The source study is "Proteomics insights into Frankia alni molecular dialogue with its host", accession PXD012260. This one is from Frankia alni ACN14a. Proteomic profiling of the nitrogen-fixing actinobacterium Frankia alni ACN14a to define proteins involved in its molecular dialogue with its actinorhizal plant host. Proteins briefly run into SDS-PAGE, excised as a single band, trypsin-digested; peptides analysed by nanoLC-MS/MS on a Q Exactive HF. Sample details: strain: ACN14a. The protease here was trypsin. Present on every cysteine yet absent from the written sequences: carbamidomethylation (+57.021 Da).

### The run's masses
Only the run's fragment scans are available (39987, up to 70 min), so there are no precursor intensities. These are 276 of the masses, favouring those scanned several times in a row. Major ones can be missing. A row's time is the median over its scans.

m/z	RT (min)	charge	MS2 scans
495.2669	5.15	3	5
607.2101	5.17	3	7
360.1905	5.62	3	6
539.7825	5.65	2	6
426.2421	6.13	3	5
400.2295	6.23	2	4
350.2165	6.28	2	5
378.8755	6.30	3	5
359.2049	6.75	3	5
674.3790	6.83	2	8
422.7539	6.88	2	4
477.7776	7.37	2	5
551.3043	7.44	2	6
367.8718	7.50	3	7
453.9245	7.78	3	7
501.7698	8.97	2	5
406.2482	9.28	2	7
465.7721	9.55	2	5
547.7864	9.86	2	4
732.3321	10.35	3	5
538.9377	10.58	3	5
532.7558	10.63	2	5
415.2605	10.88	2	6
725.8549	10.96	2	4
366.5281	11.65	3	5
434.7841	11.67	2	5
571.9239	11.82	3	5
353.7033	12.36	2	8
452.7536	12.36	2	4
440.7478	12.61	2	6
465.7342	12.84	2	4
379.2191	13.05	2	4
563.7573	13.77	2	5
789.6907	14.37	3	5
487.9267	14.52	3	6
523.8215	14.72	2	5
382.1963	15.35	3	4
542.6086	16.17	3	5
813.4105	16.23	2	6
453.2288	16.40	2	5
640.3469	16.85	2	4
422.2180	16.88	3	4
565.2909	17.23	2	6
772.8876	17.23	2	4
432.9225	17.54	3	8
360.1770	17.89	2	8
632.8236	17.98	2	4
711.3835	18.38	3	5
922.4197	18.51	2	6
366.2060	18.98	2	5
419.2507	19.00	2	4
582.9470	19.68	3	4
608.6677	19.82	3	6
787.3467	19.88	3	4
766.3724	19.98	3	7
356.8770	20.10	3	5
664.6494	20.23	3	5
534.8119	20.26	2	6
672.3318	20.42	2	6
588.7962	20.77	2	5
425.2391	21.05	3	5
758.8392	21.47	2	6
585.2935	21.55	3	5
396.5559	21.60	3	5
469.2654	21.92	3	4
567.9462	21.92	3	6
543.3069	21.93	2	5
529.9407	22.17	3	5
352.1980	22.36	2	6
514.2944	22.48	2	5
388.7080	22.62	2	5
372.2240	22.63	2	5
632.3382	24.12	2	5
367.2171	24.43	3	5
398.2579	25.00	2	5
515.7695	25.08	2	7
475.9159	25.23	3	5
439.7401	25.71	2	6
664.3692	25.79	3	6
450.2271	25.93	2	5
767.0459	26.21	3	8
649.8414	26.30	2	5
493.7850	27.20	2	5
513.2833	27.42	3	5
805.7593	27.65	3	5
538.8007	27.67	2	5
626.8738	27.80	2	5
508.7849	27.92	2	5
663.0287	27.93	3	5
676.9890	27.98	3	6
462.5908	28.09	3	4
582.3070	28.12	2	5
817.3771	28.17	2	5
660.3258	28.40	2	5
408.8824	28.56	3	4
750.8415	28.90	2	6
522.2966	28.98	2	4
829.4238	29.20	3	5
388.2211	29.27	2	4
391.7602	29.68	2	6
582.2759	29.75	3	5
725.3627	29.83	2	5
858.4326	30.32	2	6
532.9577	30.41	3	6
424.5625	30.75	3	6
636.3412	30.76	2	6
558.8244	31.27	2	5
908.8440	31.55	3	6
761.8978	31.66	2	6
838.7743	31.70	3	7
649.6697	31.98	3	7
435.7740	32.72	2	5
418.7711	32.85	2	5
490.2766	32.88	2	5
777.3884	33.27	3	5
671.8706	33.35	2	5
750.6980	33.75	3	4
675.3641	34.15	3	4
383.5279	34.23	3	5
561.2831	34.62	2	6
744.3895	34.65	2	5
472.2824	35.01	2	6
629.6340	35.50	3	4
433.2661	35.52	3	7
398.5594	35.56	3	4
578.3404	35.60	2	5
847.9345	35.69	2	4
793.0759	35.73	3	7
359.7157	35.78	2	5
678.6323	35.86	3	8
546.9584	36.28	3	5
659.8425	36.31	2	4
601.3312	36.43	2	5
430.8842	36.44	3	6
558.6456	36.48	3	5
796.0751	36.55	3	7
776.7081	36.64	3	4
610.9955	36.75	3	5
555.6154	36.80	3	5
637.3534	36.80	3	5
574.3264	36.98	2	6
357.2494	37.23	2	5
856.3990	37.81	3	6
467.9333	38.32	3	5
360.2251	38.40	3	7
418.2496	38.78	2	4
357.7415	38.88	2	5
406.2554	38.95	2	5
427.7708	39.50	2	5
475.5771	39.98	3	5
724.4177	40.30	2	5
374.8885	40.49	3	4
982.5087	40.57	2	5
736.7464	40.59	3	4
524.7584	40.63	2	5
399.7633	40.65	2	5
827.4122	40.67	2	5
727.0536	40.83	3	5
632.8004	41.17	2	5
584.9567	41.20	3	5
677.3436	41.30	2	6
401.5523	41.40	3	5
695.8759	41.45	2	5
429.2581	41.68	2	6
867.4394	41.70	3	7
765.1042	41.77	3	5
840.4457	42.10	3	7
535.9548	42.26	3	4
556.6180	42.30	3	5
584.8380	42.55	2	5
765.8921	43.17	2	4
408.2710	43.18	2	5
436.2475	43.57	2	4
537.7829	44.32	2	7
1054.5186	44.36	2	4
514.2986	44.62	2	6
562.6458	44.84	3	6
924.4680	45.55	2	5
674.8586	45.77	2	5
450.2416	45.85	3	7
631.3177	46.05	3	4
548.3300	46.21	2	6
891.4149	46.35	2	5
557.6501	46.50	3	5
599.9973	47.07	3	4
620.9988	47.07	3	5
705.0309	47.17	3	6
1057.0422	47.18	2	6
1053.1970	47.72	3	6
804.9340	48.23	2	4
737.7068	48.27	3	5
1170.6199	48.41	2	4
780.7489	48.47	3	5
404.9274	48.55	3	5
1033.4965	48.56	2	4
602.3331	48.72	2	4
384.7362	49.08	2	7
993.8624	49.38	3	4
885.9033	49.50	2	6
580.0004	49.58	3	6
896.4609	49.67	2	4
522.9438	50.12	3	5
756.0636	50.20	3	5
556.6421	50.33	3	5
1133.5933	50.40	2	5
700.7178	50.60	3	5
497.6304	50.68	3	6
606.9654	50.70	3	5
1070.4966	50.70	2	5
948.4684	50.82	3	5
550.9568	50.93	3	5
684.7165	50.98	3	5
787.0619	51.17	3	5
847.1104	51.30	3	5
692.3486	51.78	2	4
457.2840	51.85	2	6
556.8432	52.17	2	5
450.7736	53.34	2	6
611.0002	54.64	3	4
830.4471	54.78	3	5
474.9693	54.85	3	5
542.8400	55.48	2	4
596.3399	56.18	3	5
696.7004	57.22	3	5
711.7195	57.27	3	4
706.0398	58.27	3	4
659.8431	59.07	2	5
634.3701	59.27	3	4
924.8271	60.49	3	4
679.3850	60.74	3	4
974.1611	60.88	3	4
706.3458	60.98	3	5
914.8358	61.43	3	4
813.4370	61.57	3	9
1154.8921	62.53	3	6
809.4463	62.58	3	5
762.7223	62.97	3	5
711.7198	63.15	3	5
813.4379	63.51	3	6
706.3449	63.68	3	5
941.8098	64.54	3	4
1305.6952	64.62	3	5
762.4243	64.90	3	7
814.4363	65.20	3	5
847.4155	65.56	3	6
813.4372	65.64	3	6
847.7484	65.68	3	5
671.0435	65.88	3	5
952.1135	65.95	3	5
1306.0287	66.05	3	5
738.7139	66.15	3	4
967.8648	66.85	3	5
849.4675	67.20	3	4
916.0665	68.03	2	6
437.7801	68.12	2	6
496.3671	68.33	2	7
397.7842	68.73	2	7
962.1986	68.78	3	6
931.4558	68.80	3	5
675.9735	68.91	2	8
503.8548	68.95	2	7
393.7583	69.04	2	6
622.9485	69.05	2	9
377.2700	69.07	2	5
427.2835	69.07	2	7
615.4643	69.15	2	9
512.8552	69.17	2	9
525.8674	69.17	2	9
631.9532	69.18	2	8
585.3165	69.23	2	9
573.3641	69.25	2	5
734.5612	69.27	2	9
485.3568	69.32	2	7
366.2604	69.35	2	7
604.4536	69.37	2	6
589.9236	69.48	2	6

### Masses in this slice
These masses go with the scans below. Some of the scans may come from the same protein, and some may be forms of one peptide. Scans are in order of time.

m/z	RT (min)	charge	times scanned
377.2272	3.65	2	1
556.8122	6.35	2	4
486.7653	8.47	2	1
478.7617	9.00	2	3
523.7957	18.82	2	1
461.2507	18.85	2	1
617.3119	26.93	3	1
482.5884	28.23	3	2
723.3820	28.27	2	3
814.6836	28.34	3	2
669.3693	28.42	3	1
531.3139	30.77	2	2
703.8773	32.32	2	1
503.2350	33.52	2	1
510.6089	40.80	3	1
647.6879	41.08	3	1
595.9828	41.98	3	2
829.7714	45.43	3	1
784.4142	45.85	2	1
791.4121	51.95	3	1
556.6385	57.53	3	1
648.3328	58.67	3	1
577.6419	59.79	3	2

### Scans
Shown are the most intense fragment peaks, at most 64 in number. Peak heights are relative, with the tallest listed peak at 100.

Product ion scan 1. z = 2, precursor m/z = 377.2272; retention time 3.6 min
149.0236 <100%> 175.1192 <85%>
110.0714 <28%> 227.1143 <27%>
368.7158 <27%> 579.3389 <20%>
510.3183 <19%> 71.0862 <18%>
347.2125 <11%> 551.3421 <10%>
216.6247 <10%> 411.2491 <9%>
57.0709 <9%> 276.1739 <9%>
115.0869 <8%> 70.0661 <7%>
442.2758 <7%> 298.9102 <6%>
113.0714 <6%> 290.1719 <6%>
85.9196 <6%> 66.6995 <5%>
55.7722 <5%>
Matched peaks: nothing assigned
Top hit: no peptide assigned

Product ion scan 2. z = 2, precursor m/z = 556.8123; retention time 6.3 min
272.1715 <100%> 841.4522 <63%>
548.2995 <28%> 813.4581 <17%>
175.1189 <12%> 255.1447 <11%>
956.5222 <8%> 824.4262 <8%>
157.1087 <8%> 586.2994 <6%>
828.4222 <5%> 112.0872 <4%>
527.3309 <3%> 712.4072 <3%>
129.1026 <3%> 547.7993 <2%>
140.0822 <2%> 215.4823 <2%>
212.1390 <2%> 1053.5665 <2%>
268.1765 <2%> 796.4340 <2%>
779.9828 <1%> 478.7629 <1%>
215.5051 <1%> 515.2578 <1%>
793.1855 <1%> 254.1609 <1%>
Matched peaks:
y2	272.1715
b8	841.4522
precursor-NH3 2+	548.2995
a8	813.4581
y1	175.1189
y2-NH3	255.1447
y9	956.5222
b8-NH3	824.4262
y1-H2O	157.1087
y6	586.2994
y8	828.4222
R-NH3 immonium	112.0872
b4	527.3309
b7	712.4072
b2-NH3	268.1765
y9 2+	478.7629
y5	515.2578
y2-H2O	254.1609
Top hit: RKLEAGGEPR
P(correct): 99%
Protein: Transcriptional regulatory protein (FRAAL1850, Q0RPN0)

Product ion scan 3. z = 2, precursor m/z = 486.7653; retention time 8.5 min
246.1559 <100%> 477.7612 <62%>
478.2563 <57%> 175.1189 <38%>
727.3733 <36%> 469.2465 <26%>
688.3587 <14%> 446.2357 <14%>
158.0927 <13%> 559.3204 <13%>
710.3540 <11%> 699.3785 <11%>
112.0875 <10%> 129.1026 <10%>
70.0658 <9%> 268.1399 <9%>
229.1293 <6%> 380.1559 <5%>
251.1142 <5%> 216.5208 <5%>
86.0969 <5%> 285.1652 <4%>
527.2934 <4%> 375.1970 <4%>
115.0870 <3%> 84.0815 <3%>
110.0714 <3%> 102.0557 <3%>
Matched peaks:
y2	246.1559
precursor-H2O 2+	477.7612
precursor-NH3 2+	478.2563
y1	175.1189
b6	727.3733
y4	446.2357
y1-NH3	158.0927
y5	559.3204
b6-NH3	710.3540
a6	699.3785
R-NH3 immonium	112.0875
y2-NH3	229.1293
L/I immonium	86.0969
b4	527.2934
y3	375.1970
E immonium	102.0557
Top hit: WQVIAEAR
P(correct): 95%
Protein: GntR-family transcriptional regulator (FRAAL3984, Q0RIP2)

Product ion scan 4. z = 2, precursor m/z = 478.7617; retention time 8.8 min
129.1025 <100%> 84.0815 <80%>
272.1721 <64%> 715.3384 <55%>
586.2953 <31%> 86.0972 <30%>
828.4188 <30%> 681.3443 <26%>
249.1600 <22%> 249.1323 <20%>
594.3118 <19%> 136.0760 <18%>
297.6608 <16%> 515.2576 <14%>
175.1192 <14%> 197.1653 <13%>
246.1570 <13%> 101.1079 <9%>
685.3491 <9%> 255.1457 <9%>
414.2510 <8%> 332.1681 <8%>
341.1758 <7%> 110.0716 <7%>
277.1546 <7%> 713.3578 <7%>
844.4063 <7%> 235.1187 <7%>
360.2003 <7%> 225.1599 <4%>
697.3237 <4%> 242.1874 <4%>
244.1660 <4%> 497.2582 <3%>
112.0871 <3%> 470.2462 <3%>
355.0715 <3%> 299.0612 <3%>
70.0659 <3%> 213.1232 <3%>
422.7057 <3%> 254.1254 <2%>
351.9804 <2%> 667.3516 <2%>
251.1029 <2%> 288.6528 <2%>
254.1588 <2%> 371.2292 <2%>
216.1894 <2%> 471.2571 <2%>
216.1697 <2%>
Against scan 2, the neutral mass is about 156.10 Da lighter. The peaks in common include scan 2's y1, y2, y5, y6 and y8. Moved by the same mass: that scan's b4 to 371.2292 (b3 here), b8 to 685.3491 (b7 here).
Matched peaks:
K-NH3 immonium	84.0815
y2	272.1721
y7	715.3384
y6	586.2953
L/I immonium	86.0972
y8	828.4188
y5	515.2576
y1	175.1192
a1	101.1079
b7	685.3491
y2-NH3	255.1457
b2-NH3	225.1599
y7-H2O	697.3237
b2	242.1874
R-NH3 immonium	112.0871
precursor-NH3 2+	470.2462
P immonium	70.0659
b4-NH3 2+	213.1232
b3	371.2292
Top hit: KLEAGGEPR
P(correct): 99%
Protein: Transcriptional regulatory protein (FRAAL1850, Q0RPN0)
Probably mixed in: IYSPHGQR [z=2] - b2 277.1546, y3 360.2003, y4 497.2582, y5 594.3118, y6 681.3443, y7 844.4063

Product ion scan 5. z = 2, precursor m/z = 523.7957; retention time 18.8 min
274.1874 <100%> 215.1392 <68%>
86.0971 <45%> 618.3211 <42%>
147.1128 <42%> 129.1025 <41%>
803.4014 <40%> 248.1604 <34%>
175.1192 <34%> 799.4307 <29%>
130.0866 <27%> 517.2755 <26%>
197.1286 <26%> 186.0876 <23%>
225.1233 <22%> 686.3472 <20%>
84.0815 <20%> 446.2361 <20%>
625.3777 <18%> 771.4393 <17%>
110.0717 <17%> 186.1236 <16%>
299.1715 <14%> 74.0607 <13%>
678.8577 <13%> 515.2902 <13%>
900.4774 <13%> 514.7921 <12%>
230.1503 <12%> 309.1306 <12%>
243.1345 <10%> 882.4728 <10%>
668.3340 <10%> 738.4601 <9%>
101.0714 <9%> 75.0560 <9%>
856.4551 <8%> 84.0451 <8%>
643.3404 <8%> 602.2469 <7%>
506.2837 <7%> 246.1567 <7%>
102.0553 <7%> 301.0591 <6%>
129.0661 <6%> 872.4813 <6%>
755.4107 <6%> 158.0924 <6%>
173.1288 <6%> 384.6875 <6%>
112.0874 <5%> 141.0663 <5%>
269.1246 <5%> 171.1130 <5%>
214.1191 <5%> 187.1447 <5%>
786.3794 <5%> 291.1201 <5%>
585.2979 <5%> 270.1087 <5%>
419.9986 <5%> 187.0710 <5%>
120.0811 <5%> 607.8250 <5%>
Matched peaks:
L/I immonium	86.0971
y1	147.1128
y1-H2O	129.1025
y2	248.1604
b7	799.4307
y1-NH3	130.0866
b6	686.3472
K-NH3 immonium	84.0815
a7	771.4393
T immonium	74.0607
precursor-H2O 2+ 13C	515.2902
b8	900.4774
precursor-H2O 2+	514.7921
y2-H2O	230.1503
b8-H2O	882.4728
b6-H2O	668.3340
E-H2O immonium	84.0451
E immonium	102.0553
a8	872.4813
R-NH3 immonium	112.0874
b5	585.2979
b2	187.0710
Top hit: GERELTLTK
P(correct): 99%
Protein: Transcriptional regulatory protein (FRAAL1850, Q0RPN0)
Probably mixed in: ELGQTAGDVR [z=2] - y1 175.1192, b2 243.1345, y2 274.1874, y4 446.2361, y5 517.2755, y6 618.3211, y8 803.4014

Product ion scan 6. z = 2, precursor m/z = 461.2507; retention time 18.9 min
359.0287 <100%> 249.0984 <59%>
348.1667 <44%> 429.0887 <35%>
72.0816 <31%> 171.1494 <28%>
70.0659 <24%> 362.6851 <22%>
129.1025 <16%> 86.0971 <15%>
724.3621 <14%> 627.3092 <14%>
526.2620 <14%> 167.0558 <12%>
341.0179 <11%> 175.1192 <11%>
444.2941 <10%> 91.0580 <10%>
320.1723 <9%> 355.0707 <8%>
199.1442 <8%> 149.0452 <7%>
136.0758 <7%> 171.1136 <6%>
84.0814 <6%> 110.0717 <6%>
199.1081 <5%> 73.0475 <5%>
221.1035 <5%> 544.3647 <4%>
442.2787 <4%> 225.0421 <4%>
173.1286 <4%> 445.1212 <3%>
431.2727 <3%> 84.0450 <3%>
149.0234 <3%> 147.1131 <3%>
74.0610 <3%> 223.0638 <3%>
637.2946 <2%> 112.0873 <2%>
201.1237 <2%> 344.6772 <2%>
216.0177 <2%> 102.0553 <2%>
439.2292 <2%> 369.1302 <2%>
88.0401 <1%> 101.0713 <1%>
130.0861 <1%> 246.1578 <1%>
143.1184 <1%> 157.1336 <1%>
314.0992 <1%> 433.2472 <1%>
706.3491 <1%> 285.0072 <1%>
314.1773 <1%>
Matched peaks: nothing assigned
Top hit: none found

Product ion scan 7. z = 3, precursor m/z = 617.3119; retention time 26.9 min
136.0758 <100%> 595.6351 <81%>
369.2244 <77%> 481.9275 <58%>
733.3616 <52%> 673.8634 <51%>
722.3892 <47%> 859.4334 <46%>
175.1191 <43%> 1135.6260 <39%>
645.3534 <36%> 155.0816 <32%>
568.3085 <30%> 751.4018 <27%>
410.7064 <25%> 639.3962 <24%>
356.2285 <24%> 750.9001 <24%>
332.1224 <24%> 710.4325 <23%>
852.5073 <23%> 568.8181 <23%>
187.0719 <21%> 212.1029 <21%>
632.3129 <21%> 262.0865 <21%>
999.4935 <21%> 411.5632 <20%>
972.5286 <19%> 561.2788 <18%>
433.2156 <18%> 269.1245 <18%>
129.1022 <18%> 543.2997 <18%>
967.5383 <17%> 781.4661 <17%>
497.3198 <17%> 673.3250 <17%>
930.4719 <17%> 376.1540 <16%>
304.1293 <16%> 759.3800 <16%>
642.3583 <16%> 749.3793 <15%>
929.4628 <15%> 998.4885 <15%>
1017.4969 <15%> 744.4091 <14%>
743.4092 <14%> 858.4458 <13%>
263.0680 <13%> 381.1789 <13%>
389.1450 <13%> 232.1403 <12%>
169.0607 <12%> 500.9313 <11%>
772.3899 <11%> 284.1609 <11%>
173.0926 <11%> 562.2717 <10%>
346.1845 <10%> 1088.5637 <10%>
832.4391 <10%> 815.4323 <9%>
Matched peaks:
Y immonium	136.0758
y3	369.2244
y15 2+	673.8634
y16 2+	722.3892
y1	175.1191
y12	1135.6260
y14 2+	645.3534
int(GP)	155.0816
y17 2+ 13C	751.4018
y6	639.3962
y17 2+	750.9001
b3-H2O	332.1224
y7	710.4325
y9	852.5073
b2	187.0719
int(GPG)	212.1029
int(GPGG)	269.1245
y10	967.5383
y8	781.4661
y4	497.3198
int(PPAD)	381.1789
b4-H2O	389.1450
b2-H2O	169.0607
y18 2+	832.4391
Top hit: EGYGPGGPPADAAAAAKPPR
P(correct): 99%
Protein: DUF2993 domain-containing protein (FRAAL1579, Q0RQE1)

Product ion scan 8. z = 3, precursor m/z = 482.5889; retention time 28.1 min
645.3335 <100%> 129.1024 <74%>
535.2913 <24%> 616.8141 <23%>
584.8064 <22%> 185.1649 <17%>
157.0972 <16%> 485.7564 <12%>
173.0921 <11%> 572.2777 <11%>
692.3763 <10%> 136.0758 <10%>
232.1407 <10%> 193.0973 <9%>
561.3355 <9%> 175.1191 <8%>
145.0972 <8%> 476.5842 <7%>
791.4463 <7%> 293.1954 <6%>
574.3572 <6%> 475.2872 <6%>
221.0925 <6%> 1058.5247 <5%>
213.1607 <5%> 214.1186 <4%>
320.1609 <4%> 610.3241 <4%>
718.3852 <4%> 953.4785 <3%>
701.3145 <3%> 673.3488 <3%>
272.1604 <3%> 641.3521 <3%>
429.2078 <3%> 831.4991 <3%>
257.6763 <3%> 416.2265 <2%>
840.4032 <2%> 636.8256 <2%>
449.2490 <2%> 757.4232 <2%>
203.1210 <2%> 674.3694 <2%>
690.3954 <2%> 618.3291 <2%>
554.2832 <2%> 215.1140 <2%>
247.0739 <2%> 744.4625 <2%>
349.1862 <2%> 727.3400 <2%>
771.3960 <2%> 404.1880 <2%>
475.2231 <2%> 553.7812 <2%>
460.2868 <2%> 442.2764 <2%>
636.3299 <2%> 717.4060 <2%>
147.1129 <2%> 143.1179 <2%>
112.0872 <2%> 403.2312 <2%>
Matched peaks:
y12 2+	645.3335
a2	129.1024
y10 2+	535.2913
int(VL-CO)	185.1649
b2	157.0972
y9 2+	485.7564
y6	572.2777
Y immonium	136.0758
y2	232.1407
int(GY-CO)	193.0973
precursor-H2O 3+	476.5842
int(GY)	221.0925
int(VL)	213.1607
b3	214.1186
int(VGY)	320.1609
y9-NH3	953.4785
y7	701.3145
y8-NH3	840.4032
y12-NH3 2+	636.8256
y2-NH3	215.1140
y4	404.1880
y5	475.2231
y12-H2O 2+	636.3299
R-NH3 immonium	112.0872
Top hit: GVGYVLREPAGDRG
P(correct): 99%
Protein: Transcriptional regulatory protein (FRAAL1850, Q0RPN0)

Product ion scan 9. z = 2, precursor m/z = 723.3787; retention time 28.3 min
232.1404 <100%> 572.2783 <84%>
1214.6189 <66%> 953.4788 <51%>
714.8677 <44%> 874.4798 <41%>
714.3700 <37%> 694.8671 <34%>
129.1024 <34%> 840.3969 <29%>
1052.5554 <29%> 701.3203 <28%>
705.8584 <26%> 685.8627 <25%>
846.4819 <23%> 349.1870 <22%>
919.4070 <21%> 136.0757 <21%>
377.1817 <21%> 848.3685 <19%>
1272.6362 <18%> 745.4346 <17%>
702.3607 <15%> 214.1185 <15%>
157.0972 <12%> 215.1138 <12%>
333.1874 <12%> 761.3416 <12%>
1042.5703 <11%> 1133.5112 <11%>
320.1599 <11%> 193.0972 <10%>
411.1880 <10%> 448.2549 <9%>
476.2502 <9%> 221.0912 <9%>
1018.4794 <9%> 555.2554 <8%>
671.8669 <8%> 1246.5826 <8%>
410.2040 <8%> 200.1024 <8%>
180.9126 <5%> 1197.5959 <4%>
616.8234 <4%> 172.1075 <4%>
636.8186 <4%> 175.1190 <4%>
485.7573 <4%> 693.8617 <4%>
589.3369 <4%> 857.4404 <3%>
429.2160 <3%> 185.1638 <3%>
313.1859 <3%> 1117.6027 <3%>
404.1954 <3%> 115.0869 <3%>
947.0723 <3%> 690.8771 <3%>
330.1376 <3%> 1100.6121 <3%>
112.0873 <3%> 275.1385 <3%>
The same neutral mass as scan 8, in a different charge state and at about the same time. The peaks in common include that scan's b2, b3, y2, y6, y7 and y9 2+.
Matched peaks:
y2	232.1404
y6	572.2783
b12	1214.6189
y9-NH3	953.4788
precursor-NH3 2+	714.8677
b8	874.4798
precursor-H2O 2+	714.3700
y13 2+	694.8671
a2	129.1024
y8-NH3	840.3969
y10-NH3	1052.5554
y7	701.3203
b13 2+	685.8627
a8	846.4819
a4	349.1870
Y immonium	136.0757
b4	377.1817
y12-NH3	1272.6362
b7	745.4346
b3	214.1185
b2	157.0972
y2-NH3	215.1138
b10	1042.5703
int(VGY)	320.1599
int(GY-CO)	193.0972
a5	448.2549
b5	476.2502
int(GY)	221.0912
y6-NH3	555.2554
b12-NH3	1197.5959
y11 2+	616.8234
y12-NH3 2+	636.8186
y9 2+	485.7573
b6	589.3369
y8 2+	429.2160
y3-NH3	330.1376
R-NH3 immonium	112.0873
Top hit: GVGYVLREPAGDRG
P(correct): 99%
Protein: Transcriptional regulatory protein (FRAAL1850, Q0RPN0)

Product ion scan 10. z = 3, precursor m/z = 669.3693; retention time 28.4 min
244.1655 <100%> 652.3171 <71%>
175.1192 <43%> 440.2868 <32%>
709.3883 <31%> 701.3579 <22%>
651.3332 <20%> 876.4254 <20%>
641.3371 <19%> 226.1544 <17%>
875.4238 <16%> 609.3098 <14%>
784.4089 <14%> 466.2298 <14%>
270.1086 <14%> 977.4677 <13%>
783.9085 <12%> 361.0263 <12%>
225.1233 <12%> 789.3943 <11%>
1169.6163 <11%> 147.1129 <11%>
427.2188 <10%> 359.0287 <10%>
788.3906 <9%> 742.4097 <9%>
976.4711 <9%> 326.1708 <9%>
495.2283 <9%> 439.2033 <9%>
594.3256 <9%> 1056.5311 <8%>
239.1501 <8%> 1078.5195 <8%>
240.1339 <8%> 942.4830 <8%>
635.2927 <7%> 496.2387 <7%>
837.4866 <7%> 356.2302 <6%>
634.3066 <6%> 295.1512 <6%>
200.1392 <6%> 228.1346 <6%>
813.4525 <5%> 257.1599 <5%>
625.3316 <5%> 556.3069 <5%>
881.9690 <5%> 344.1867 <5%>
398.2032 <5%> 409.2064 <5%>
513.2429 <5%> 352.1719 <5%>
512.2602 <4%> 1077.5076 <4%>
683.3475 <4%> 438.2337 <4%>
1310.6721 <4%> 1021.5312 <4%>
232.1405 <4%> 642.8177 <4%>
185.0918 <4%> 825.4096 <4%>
Matched peaks:
y2	244.1655
y4	440.2868
y7	709.3883
y2-H2O	226.1544
b15 2+ 13C	784.4089
int(PGDPV)	466.2298
int(PGD)	270.1086
b15 2+	783.9085
b11	1169.6163
y1	147.1129
b7	742.4097
y6-H2O	594.3256
b10	1056.5311
b2-H2O	239.1501
b2-NH3	240.1339
b9	942.4830
y8	837.4866
b3	356.2302
b8	813.4525
b2	257.1599
b6-H2O	625.3316
b5	556.3069
b17 2+	881.9690
int(KPGD)	398.2032
int(DPVP)	409.2064
Top hit: KQVEASVAENLKPGDPVPK
P(correct): 99%
Protein: DUF2993 domain-containing protein (FRAAL1579, Q0RQE1)

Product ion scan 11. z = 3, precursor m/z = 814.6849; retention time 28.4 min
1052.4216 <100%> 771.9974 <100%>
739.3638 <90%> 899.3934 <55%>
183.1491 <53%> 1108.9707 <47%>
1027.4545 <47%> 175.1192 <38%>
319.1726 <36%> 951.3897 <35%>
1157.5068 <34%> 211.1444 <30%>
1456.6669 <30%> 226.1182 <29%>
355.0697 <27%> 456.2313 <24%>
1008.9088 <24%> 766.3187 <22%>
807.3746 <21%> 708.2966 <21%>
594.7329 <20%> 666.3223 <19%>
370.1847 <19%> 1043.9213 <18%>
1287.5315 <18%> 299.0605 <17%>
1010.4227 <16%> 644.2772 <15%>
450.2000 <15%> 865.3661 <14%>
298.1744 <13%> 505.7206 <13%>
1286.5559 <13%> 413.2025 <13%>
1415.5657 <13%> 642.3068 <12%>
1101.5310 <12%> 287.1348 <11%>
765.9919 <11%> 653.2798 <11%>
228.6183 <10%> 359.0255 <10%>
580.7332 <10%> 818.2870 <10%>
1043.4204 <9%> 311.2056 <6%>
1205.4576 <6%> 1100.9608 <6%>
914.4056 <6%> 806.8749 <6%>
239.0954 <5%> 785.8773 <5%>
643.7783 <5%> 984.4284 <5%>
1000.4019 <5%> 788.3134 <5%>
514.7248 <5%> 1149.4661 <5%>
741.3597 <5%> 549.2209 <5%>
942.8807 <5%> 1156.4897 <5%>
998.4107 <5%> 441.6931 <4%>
Matched peaks:
y18 2+	1052.4216
y20 3+	771.9974
y6	739.3638
y7	899.3934
int(PL-CO)	183.1491
y19 2+	1108.9707
y8	1027.4545
y1	175.1192
y3	319.1726
y16 2+	951.3897
int(PL)	211.1444
b3	226.1182
y4	456.2313
y17 2+	1008.9088
b14 2+	708.2966
y6 2+	370.1847
y18-H2O 2+ 13C	1043.9213
y8-NH3	1010.4227
y7 2+	450.2000
y14 2+	865.3661
int(PLS)	298.1744
y8-NH3 2+	505.7206
y10	1286.5559
int(PLSD)	413.2025
y5	642.3068
y4 2+	228.6183
y18-H2O 2+	1043.4204
y10 2+	643.7783
b10	984.4284
y17-NH3 2+	1000.4019
y16-NH3 2+	942.8807
b12	1156.4897
y7-NH3 2+	441.6931
Top hit: GAPLSDGDRDGDCVQCPWHGSR
P(correct): 99%
Protein: Rieske Fe-S membrane protein (FRAAL4041, Q0RII5)

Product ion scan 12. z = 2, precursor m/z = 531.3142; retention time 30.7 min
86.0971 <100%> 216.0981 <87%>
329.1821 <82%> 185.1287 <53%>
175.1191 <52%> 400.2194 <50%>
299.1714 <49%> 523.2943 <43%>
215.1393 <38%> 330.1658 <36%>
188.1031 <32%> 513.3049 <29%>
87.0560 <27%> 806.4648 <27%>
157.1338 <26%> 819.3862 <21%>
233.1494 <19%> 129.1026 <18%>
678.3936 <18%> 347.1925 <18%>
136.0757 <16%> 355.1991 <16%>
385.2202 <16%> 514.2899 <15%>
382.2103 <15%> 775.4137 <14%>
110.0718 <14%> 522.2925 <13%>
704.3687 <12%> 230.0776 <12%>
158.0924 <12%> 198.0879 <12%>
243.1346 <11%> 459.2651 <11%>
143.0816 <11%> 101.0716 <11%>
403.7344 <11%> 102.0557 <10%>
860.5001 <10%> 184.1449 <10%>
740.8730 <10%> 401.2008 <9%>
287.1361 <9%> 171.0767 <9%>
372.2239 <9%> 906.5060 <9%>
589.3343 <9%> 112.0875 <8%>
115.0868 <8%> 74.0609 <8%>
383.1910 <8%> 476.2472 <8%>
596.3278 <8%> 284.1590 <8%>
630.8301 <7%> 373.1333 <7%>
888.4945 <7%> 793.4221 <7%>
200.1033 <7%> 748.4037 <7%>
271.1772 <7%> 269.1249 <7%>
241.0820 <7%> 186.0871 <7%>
Matched peaks: nothing assigned
Top hit: no reliable match

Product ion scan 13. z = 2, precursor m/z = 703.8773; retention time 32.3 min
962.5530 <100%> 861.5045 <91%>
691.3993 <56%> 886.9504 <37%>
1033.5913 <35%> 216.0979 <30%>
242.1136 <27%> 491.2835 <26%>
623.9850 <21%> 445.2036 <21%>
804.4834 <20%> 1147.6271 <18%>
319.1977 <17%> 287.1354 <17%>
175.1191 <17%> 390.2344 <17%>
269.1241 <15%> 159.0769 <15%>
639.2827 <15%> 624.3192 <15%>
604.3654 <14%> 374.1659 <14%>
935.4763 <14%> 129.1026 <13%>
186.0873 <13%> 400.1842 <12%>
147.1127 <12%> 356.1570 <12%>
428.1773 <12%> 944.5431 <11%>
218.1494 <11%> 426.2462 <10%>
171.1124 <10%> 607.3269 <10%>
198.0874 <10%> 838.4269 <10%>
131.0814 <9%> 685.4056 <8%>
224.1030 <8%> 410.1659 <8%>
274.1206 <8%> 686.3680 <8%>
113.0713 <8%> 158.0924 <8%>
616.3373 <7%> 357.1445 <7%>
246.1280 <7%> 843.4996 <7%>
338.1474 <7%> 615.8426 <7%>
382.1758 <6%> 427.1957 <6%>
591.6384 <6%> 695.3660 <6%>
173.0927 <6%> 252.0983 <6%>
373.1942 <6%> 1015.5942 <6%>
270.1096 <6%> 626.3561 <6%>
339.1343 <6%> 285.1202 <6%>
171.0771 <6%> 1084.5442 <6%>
Matched peaks:
y10	962.5530
y9	861.5045
y7	691.3993
y11	1033.5913
int(TN)	216.0979
b3-H2O	242.1136
y5	491.2835
b5	445.2036
y8	804.4834
y12	1147.6271
y3	319.1977
int(TNA)	287.1354
y4	390.2344
int(TNA-H2O)	269.1241
b2	159.0769
y6	604.3654
b4	374.1659
y1-H2O	129.1026
int(NA)	186.0873
y1	147.1127
b4-H2O	356.1570
b5-NH3	428.1773
y10-H2O	944.5431
y2	218.1494
int(GL)	171.1124
int(TN-H2O)	198.0874
a2	131.0814
int(NA-CO)	158.0924
b4-NH3	357.1445
y9-H2O	843.4996
y13-H2O 2+	615.8426
b5-H2O	427.1957
precursor-NH3 2+	695.3660
int(AT)	173.0927
Top hit: ASTNATGLSLTATAK
P(correct): 99%
Protein: DUF2993 domain-containing protein (FRAAL1579, Q0RQE1)

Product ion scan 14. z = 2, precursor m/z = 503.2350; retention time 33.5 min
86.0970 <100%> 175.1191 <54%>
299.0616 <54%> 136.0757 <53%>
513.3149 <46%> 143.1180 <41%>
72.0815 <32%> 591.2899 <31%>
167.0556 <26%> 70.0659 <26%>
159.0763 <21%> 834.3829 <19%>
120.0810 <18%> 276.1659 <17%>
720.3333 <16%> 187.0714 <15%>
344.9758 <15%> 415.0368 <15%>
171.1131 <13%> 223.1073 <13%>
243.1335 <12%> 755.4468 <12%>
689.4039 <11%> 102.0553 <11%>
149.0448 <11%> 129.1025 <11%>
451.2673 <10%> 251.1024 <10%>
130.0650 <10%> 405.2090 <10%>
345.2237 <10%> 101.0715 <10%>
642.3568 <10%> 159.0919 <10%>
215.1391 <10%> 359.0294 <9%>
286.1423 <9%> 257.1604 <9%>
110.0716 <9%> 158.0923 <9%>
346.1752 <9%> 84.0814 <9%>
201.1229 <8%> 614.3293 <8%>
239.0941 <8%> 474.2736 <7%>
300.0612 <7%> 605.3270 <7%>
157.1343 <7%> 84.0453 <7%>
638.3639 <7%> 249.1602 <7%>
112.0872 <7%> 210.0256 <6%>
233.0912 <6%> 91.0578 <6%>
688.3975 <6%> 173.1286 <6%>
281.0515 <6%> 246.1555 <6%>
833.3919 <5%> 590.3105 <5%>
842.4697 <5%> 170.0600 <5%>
Matched peaks:
L/I immonium	86.0970
y1	175.1191
y4	591.2899
y2	276.1659
y5	720.3333
E immonium	102.0553
y3	405.2090
W immonium	159.0919
b3	286.1423
y1-NH3	158.0923
E-H2O immonium	84.0453
R-NH3 immonium	112.0872
Top hit: GDLEWETR
P(correct): 99%
Protein: GntR-family transcriptional regulator (FRAAL3984, Q0RIP2)
Probably mixed in: YSLEPVAAR [z=2] - y2 246.1555, b2 251.1024, y5 513.3149, y6 642.3568, y7 755.4468, y8 842.4697

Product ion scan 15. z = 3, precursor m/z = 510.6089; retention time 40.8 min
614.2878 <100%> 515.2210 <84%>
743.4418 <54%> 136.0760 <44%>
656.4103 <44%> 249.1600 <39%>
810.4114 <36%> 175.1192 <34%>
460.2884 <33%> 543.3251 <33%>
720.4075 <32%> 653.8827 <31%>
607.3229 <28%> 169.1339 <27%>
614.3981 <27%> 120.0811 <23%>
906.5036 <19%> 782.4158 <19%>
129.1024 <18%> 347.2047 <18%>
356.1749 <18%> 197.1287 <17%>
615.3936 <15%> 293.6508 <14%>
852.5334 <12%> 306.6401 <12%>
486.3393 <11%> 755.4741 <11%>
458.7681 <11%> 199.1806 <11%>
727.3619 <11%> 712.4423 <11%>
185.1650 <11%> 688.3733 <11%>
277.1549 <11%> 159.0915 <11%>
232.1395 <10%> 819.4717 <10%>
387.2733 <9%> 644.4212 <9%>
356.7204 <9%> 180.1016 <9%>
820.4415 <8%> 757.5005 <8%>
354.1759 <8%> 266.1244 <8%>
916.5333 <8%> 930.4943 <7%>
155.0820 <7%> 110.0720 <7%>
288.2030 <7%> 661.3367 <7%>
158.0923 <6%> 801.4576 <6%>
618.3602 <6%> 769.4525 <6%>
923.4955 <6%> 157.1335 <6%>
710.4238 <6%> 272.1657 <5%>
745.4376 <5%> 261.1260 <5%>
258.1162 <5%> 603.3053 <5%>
Matched peaks:
b6	614.2878
b5	515.2210
y6-CH4SO	656.4103
b8	810.4114
y1	175.1192
y4	460.2884
y5-CH4SO	543.3251
y6	720.4075
y5	607.3229
a8	782.4158
y3	347.2047
b7 2+	356.1749
y8-CH4SO	852.5334
y7-CH4SO	755.4741
y8 2+	458.7681
y7	819.4717
y8	916.5333
y1-NH3	158.0923
b9	923.4955
b5 2+	258.1162
Top hit: ARGDDVPVLM(ox)LTAR
P(correct): 99%
Protein: Transcriptional regulatory protein (FRAAL1850, Q0RPN0)
Probably mixed in: IYEGGLVIR [z=2] - b2 277.1549, y2 288.2030, y3 387.2733, y6 614.3981, y7 743.4418, y8 906.5036

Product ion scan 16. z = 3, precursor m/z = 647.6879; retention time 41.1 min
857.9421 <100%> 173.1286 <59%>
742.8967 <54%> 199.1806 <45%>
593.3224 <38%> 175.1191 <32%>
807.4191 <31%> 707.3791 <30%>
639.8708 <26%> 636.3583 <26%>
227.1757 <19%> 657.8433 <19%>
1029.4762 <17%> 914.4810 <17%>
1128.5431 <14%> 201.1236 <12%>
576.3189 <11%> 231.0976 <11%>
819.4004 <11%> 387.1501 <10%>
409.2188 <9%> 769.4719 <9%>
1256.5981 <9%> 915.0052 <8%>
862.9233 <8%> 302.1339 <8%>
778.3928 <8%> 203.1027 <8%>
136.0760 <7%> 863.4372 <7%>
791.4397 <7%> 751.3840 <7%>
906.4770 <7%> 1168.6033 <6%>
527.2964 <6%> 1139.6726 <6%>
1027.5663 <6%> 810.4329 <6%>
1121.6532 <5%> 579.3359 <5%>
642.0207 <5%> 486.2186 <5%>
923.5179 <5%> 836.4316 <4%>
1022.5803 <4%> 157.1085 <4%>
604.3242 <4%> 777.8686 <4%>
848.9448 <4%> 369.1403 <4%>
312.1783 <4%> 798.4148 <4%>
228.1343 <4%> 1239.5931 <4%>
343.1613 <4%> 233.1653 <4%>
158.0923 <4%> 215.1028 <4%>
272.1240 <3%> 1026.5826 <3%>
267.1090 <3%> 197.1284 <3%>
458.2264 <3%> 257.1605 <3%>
Matched peaks:
y15 2+	857.9421
y13 2+	742.8967
a2	199.1806
y10 2+	593.3224
y1	175.1191
y14 2+	807.4191
y12 2+	707.3791
b2	227.1757
y11 2+	657.8433
y16 2+	914.4810
int(TE)	231.0976
y7	819.4004
y3	409.2188
int(TEA)	302.1339
int(TE-CO)	203.1027
Y immonium	136.0760
y10-NH3	1168.6033
y1-H2O	157.1085
y15-H2O 2+	848.9448
y14-H2O 2+	798.4148
y1-NH3	158.0923
Top hit: LLTEAVEPIRPSPEAYR
P(correct): 99%
Protein: VCBS repeat-containing protein (FRAAL5911, Q0RDD3)
Probably mixed in: TVDGVDVQVDYDGPGLHR [z=3] - b2 201.1236, y2 312.1783, y5 579.3359, y6 636.3583, y7 751.3840, y9 1029.4762, y10 1128.5431, y11 1256.5981

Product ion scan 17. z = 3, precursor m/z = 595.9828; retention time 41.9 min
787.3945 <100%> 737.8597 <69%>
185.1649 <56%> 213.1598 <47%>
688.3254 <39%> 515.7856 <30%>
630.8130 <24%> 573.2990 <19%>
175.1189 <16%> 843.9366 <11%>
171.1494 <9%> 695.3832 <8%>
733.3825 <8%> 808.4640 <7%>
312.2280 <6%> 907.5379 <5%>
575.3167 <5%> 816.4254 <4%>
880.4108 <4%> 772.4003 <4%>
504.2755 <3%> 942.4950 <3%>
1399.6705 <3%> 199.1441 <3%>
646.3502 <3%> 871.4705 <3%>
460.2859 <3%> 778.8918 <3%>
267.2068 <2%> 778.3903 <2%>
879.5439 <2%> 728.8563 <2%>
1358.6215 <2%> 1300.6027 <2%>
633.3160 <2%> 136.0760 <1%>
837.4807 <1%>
Matched peaks:
y14 2+	787.3945
y13 2+	737.8597
a2	185.1649
b2	213.1598
y12 2+	688.3254
y9 2+	515.7856
y11 2+	630.8130
y10 2+	573.2990
y1	175.1189
y15 2+	843.9366
int(VV-CO)	171.1494
b14-NH3 2+	733.3825
b3	312.2280
y6-NH3	772.4003
y4	504.2755
y8-NH3	942.4950
int(VV)	199.1441
y7-NH3	871.4705
y14-H2O 2+ 13C	778.8918
y14-H2O 2+	778.3903
y13-H2O 2+	728.8563
y12-NH3	1358.6215
y5	633.3160
Top hit: VLVVDDDAAVRESLER
P(correct): 99%
Protein: Transcriptional regulatory protein (FRAAL1850, Q0RPN0)

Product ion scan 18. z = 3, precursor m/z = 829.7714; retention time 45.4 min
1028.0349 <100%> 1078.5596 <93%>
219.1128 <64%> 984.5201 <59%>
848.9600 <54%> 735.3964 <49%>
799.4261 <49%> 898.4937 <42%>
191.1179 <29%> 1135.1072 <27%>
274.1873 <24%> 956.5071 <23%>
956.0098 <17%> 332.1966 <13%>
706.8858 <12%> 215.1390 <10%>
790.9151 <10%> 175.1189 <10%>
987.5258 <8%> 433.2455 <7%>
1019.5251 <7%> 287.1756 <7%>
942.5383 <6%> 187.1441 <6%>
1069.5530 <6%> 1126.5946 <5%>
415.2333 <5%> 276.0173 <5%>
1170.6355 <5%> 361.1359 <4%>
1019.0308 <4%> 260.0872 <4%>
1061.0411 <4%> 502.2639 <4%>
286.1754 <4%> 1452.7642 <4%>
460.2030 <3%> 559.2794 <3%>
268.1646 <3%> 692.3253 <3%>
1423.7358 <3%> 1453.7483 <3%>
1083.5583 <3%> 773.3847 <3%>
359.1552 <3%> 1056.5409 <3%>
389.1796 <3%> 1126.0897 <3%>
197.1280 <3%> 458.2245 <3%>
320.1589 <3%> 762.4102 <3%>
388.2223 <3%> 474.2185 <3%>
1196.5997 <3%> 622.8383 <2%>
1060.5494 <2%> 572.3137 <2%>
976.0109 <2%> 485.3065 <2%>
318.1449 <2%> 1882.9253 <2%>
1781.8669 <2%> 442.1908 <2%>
Matched peaks:
y19 2+	1028.0349
y20 2+	1078.5596
b2	219.1128
y18 2+	984.5201
y15 2+	848.9600
y13 2+	735.3964
b16 2+	799.4261
y16 2+	898.4937
a2	191.1179
y21 2+	1135.1072
y2	274.1873
y17 2+ 13C	956.5071
y17 2+	956.0098
b3	332.1966
y12 2+	706.8858
int(LT)	215.1390
y1	175.1189
y8	987.5258
b4	433.2455
y19-NH3 2+	1019.5251
int(LT-CO)	187.1441
y20-H2O 2+	1069.5530
y9-NH3	1126.5946
b4-H2O	415.2333
int(TSGD)	361.1359
y19-H2O 2+	1019.0308
int(SGD)	260.0872
b5-H2O	502.2639
int(ALT)	286.1754
y13-NH3	1452.7642
int(ALT-H2O)	268.1646
b7	692.3253
b8-H2O	773.3847
int(SGDV)	359.1552
y21-H2O 2+	1126.0897
int(PV)	197.1280
y6	762.4102
y10 2+	622.8383
y9 2+	572.3137
y18-NH3 2+	976.0109
Top hit: FALTSGDVVQGPATRPQPVYEVR
P(correct): 99%
Protein: Rieske Fe-S membrane protein (FRAAL4041, Q0RII5)

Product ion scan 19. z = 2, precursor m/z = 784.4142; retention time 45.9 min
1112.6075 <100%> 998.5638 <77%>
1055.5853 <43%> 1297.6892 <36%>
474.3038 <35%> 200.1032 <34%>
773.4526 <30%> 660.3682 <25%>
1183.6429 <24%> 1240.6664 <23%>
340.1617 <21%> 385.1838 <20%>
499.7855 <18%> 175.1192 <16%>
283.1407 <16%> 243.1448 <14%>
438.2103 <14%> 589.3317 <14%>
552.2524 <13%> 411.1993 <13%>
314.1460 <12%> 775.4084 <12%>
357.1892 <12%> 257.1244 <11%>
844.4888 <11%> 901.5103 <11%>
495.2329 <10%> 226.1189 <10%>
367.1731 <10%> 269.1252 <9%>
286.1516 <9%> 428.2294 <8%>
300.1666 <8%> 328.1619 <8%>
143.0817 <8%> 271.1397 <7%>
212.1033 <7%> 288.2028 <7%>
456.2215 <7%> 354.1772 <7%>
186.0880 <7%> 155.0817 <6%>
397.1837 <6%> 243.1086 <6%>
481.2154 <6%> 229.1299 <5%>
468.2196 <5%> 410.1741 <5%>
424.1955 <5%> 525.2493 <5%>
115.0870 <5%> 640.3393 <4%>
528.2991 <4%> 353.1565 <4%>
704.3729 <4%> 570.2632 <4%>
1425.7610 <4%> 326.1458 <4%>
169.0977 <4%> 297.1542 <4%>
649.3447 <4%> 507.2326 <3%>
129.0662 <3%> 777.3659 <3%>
Matched peaks:
y12	1112.6075
y10	998.5638
y11	1055.5853
y15	1297.6892
y4	474.3038
b3	200.1032
y7	773.4526
y6	660.3682
y13	1183.6429
y14	1240.6664
b6	385.1838
y10 2+	499.7855
y1	175.1192
int(AGGP)	283.1407
a4	243.1448
b7-H2O	438.2103
y5	589.3317
b9-H2O	552.2524
precursor-H2O 2+	775.4084
a6	357.1892
int(AGAG)	257.1244
y8	844.4888
y9	901.5103
b8-H2O	495.2329
int(PGA)	226.1189
b6-H2O	367.1731
int(GGPG)	269.1252
a5	300.1666
b5	328.1619
b2	143.0817
b4	271.1397
int(GGP)	212.1033
y2	288.2028
b7	456.2215
int(GAG)	186.0880
int(GP)	155.0817
int(GAGG)	243.1086
a2	115.0870
y15-H2O 2+	640.3393
y11 2+	528.2991
y17-H2O 2+	704.3729
b9	570.2632
y15 2+	649.3447
int(AG)	129.0662
b12-H2O	777.3659
Top hit: AAGAGGAGGPGALADSVLR
P(correct): 99%
Protein: Transcriptional regulatory protein (FRAAL1850, Q0RPN0)

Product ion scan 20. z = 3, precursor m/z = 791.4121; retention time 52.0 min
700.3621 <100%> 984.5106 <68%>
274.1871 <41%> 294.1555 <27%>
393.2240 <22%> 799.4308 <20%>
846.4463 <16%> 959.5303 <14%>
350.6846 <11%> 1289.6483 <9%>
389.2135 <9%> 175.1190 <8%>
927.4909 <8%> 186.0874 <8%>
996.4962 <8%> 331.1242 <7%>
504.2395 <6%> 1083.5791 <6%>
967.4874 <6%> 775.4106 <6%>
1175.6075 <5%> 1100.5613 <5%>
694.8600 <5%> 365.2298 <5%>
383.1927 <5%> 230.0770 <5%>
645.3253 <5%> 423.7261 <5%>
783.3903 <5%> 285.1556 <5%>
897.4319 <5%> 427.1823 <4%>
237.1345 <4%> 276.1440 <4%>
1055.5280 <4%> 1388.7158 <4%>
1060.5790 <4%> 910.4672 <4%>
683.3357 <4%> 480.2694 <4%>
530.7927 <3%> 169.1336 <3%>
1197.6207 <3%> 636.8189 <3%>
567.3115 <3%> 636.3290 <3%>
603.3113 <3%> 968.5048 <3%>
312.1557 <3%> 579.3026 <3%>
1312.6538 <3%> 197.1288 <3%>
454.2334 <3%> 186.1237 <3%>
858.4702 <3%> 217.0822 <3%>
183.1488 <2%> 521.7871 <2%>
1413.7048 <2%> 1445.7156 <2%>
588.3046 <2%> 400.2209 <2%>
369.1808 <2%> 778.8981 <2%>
Matched peaks:
y6	700.3621
y9	984.5106
y2	274.1871
b3	294.1555
b4	393.2240
y7	799.4308
b9	846.4463
b10	959.5303
y6 2+	350.6846
b13	1289.6483
y3	389.2135
y1	175.1190
y8	927.4909
int(GQ)	186.0874
int(TDN)	331.1242
y4	504.2395
y10	1083.5791
y9-NH3	967.4874
b8	775.4106
b12	1175.6075
b14 2+	694.8600
a4	365.2298
int(PLGD)	383.1927
int(DN)	230.0770
b13 2+	645.3253
b9 2+	423.7261
int(VGQ)	285.1556
int(PVDD)	427.1823
int(VH)	237.1345
b3-H2O	276.1440
b14	1388.7158
b11	1060.5790
y8-NH3	910.4672
y6-NH3	683.3357
b10 2+	480.2694
b11 2+	530.7927
int(VP-CO)	169.1336
y11	1197.6207
b13-NH3 2+	636.8189
int(PLGDAL)	567.3115
y5	603.3113
int(PVD)	312.1557
b12-H2O 2+	579.3026
y12	1312.6538
int(VP)	197.1288
int(TD)	217.0822
b11-H2O 2+	521.7871
y13	1413.7048
b12 2+	588.3046
y7 2+	400.2209
Top hit: GVHVPLGDALTDNVGQVPVDDVR
P(correct): 99%
Protein: DUF2993 domain-containing protein (FRAAL1579, Q0RQE1)

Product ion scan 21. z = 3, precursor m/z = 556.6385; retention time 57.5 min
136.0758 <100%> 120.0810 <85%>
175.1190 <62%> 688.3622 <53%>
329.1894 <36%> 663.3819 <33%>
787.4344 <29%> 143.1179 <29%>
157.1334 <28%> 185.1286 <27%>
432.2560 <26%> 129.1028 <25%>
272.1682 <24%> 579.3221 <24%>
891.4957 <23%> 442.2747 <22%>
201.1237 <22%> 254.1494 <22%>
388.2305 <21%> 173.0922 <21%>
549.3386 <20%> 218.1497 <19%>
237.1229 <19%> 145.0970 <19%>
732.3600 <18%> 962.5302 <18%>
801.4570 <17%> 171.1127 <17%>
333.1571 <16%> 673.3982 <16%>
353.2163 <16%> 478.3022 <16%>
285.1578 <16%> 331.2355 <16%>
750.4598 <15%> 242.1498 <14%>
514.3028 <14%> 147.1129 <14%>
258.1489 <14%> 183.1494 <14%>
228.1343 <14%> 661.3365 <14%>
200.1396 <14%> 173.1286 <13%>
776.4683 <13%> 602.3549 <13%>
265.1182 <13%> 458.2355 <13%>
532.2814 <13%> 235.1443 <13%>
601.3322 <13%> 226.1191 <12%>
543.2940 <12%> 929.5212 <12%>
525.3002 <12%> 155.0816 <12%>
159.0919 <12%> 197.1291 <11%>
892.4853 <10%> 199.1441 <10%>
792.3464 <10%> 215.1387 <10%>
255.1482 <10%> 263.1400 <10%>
Matched peaks:
Y immonium	136.0758
F immonium	120.0810
b7-H2O	688.3622
y6	663.3819
int(GI-CO)	143.1179
int(LA-CO)	157.1334
int(LA)	185.1286
y1-H2O	129.1028
y8	891.4957
y2-NH3	201.1237
b3-H2O	254.1494
b2	173.0922
y5	549.3386
y2	218.1497
int(TY-CO)	237.1229
a2	145.0970
y9	962.5302
int(GI)	171.1127
int(NAF)	333.1571
y4	478.3022
y3	331.2355
y1	147.1129
y2-H2O	200.1396
y7	776.4683
int(TY)	265.1182
b6-H2O	525.3002
b2-H2O	155.0816
int(IT-H2O)	197.1291
int(IT)	215.1387
Top hit: ATVGITYADLNAFLAK
P(correct): 99%
Protein: DUF2993 domain-containing protein (FRAAL1579, Q0RQE1)
Probably mixed in: NLGALVAEAVAESGGVGR [z=3] - y1 175.1190, b2 228.1343, b3 285.1578, y4 388.2305, y6 532.2814, y8 732.3600

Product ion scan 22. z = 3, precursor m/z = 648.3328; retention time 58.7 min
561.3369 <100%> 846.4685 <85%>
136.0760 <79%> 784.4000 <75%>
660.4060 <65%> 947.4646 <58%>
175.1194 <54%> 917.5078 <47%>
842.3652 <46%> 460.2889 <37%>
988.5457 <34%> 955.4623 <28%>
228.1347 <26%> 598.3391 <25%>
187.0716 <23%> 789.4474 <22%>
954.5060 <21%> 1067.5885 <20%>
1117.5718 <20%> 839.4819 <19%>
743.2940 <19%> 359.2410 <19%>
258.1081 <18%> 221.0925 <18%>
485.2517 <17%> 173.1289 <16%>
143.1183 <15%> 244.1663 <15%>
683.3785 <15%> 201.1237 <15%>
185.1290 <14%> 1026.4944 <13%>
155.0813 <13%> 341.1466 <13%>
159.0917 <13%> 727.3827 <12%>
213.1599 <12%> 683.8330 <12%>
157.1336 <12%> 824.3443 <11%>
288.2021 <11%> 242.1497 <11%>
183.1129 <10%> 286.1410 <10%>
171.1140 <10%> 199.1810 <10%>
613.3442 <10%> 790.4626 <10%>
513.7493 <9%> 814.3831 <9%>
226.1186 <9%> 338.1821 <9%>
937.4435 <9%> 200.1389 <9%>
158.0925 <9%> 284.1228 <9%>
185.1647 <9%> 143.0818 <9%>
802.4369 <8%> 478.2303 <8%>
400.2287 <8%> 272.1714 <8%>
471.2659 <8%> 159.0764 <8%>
Matched peaks:
y5	561.3369
y8	846.4685
y6	660.4060
y1	175.1194
y9	917.5078
b8	842.3652
y4	460.2889
y10	988.5457
b9	955.4623
int(AD)	187.0716
y7	789.4474
b7	743.2940
y3	359.2410
int(AGE)	258.1081
int(VT-CO)	173.1289
int(VT)	201.1237
int(LA)	185.1290
b10	1026.4944
b2	155.0813
b4	341.1466
W immonium	159.0917
int(VL)	213.1599
int(LA-CO)	157.1336
y2	288.2021
int(VT-H2O)	183.1129
int(GEV)	286.1410
b3	226.1186
b9-H2O	937.4435
y1-NH3	158.0925
int(PAD)	284.1228
int(VL-CO)	185.1647
int(AA)	143.0818
int(AD-CO)	159.0764
Top hit: GPADWTDVLAAGEVTTALR
P(correct): 99%
Protein: Rieske Fe-S membrane protein (FRAAL4041, Q0RII5)
Probably mixed in: IQEGVVSLGLYGEIFYR [z=3] - b2 242.1497, y2 338.1821, y3 485.2517, y4 598.3391, y5 727.3827, y6 784.4000, y7 947.4646, y9 1117.5718

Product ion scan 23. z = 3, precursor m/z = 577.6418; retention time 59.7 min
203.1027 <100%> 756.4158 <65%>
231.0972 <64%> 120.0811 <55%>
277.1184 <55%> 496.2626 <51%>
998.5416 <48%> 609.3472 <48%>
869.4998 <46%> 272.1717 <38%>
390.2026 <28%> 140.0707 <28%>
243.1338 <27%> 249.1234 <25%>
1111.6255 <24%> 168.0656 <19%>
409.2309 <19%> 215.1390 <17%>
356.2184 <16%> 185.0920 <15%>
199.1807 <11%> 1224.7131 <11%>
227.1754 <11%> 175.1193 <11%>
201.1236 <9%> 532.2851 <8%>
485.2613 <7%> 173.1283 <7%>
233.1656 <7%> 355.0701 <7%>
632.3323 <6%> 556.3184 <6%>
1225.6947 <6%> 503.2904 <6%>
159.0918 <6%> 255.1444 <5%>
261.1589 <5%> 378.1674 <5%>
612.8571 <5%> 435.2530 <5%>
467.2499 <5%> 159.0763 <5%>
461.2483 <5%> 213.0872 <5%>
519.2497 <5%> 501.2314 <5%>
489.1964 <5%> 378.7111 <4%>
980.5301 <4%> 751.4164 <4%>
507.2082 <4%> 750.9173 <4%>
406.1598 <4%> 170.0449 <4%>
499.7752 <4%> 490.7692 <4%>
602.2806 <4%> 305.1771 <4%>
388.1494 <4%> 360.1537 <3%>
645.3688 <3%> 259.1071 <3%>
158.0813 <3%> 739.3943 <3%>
Matched peaks:
a2	203.1027
y6	756.4158
b2	231.0972
F immonium	120.0811
int(EF)	277.1184
y4	496.2626
y8	998.5416
y5	609.3472
y7	869.4998
y2	272.1717
int(FEL)	390.2026
int(EL)	243.1338
int(EF-CO)	249.1234
y9	1111.6255
y3	409.2309
int(EL-CO)	215.1390
int(ELL)	356.2184
int(LL-CO)	199.1807
y10	1224.7131
int(LL)	227.1754
y1	175.1193
int(LS)	201.1236
int(ELLE)	485.2613
int(LS-CO)	173.1283
int(LF-CO)	233.1656
y9 2+	556.3184
int(FELL)	503.2904
y2-NH3	255.1444
int(LF)	261.1589
b3	378.1674
y10 2+	612.8571
y7 2+	435.2530
b2-H2O	213.0872
b4-H2O	489.1964
y6 2+	378.7111
y8-H2O	980.5301
y12 2+ 13C	751.4164
b4	507.2082
y12 2+	750.9173
int(EFE)	406.1598
y8 2+	499.7752
y8-H2O 2+	490.7692
b5-H2O	602.2806
y5 2+	305.1771
int(EFE-H2O)	388.1494
b3-H2O	360.1537
int(EF-H2O)	259.1071
y6-NH3	739.3943
Top hit: TEFELLELFLSHPR
P(correct): 99%
Protein: Transcriptional regulatory protein (FRAAL1850, Q0RPN0)

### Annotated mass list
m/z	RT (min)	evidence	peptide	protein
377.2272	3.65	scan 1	unknown	-
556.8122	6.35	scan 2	RKLEAGGEPR	Transcriptional regulatory protein (Q0RPN0)
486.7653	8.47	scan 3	WQVIAEAR	GntR-family transcriptional regulator (Q0RIP2)
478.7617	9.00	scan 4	KLEAGGEPR	Transcriptional regulatory protein (Q0RPN0)
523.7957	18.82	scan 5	GERELTLTK	Transcriptional regulatory protein (Q0RPN0)
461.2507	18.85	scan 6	unknown	-
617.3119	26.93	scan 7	EGYGPGGPPADAAAAAKPPR	DUF2993 domain-containing protein (Q0RQE1)
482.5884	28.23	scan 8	GVGYVLREPAGDRG	Transcriptional regulatory protein (Q0RPN0)
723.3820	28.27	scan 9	GVGYVLREPAGDRG	Transcriptional regulatory protein (Q0RPN0)
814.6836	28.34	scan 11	GAPLSDGDRDGDCVQCPWHGSR	Rieske Fe-S membrane protein (Q0RII5)
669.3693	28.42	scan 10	KQVEASVAENLKPGDPVPK	DUF2993 domain-containing protein (Q0RQE1)
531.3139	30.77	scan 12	unknown	-
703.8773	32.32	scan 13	ASTNATGLSLTATAK	DUF2993 domain-containing protein (Q0RQE1)
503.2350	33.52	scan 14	GDLEWETR	GntR-family transcriptional regulator (Q0RIP2)
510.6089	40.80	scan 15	ARGDDVPVLM(ox)LTAR	Transcriptional regulatory protein (Q0RPN0)
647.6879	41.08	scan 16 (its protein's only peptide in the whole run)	LLTEAVEPIRPSPEAYR	VCBS repeat-containing protein (Q0RDD3) (rests on one peptide)
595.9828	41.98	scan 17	VLVVDDDAAVRESLER	Transcriptional regulatory protein (Q0RPN0)
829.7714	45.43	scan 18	FALTSGDVVQGPATRPQPVYEVR	Rieske Fe-S membrane protein (Q0RII5)
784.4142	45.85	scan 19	AAGAGGAGGPGALADSVLR	Transcriptional regulatory protein (Q0RPN0)
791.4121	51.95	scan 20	GVHVPLGDALTDNVGQVPVDDVR	DUF2993 domain-containing protein (Q0RQE1)
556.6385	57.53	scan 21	ATVGITYADLNAFLAK	DUF2993 domain-containing protein (Q0RQE1)
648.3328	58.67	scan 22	GPADWTDVLAAGEVTTALR	Rieske Fe-S membrane protein (Q0RII5)
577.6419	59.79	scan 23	TEFELLELFLSHPR	Transcriptional regulatory protein (Q0RPN0)

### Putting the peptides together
- Scans 2, 4, 5, 8, 9, 15, 17, 19 and 23: 8 peptides of Transcriptional regulatory protein (FRAAL1850, Q0RPN0). These scans cover residues 10-25, 75-88, 132-150, 166-188, 221-230 and 237-250 of its 250 residues.
- Scans 3 and 14: 2 peptides of GntR-family transcriptional regulator (FRAAL3984, Q0RIP2). These scans cover residues 80-87 and 102-109 of its 254 residues.
- Scans 7, 10, 13, 20 and 21: 5 peptides of DUF2993 domain-containing protein (FRAAL1579, Q0RQE1). These scans cover residues 12-31, 67-85, 131-169 and 256-270 of its 277 residues.
- Scans 11, 18 and 22: 3 peptides of Rieske Fe-S membrane protein (FRAAL4041, Q0RII5). These scans cover residues 187-205 and 234-278 of its 309 residues.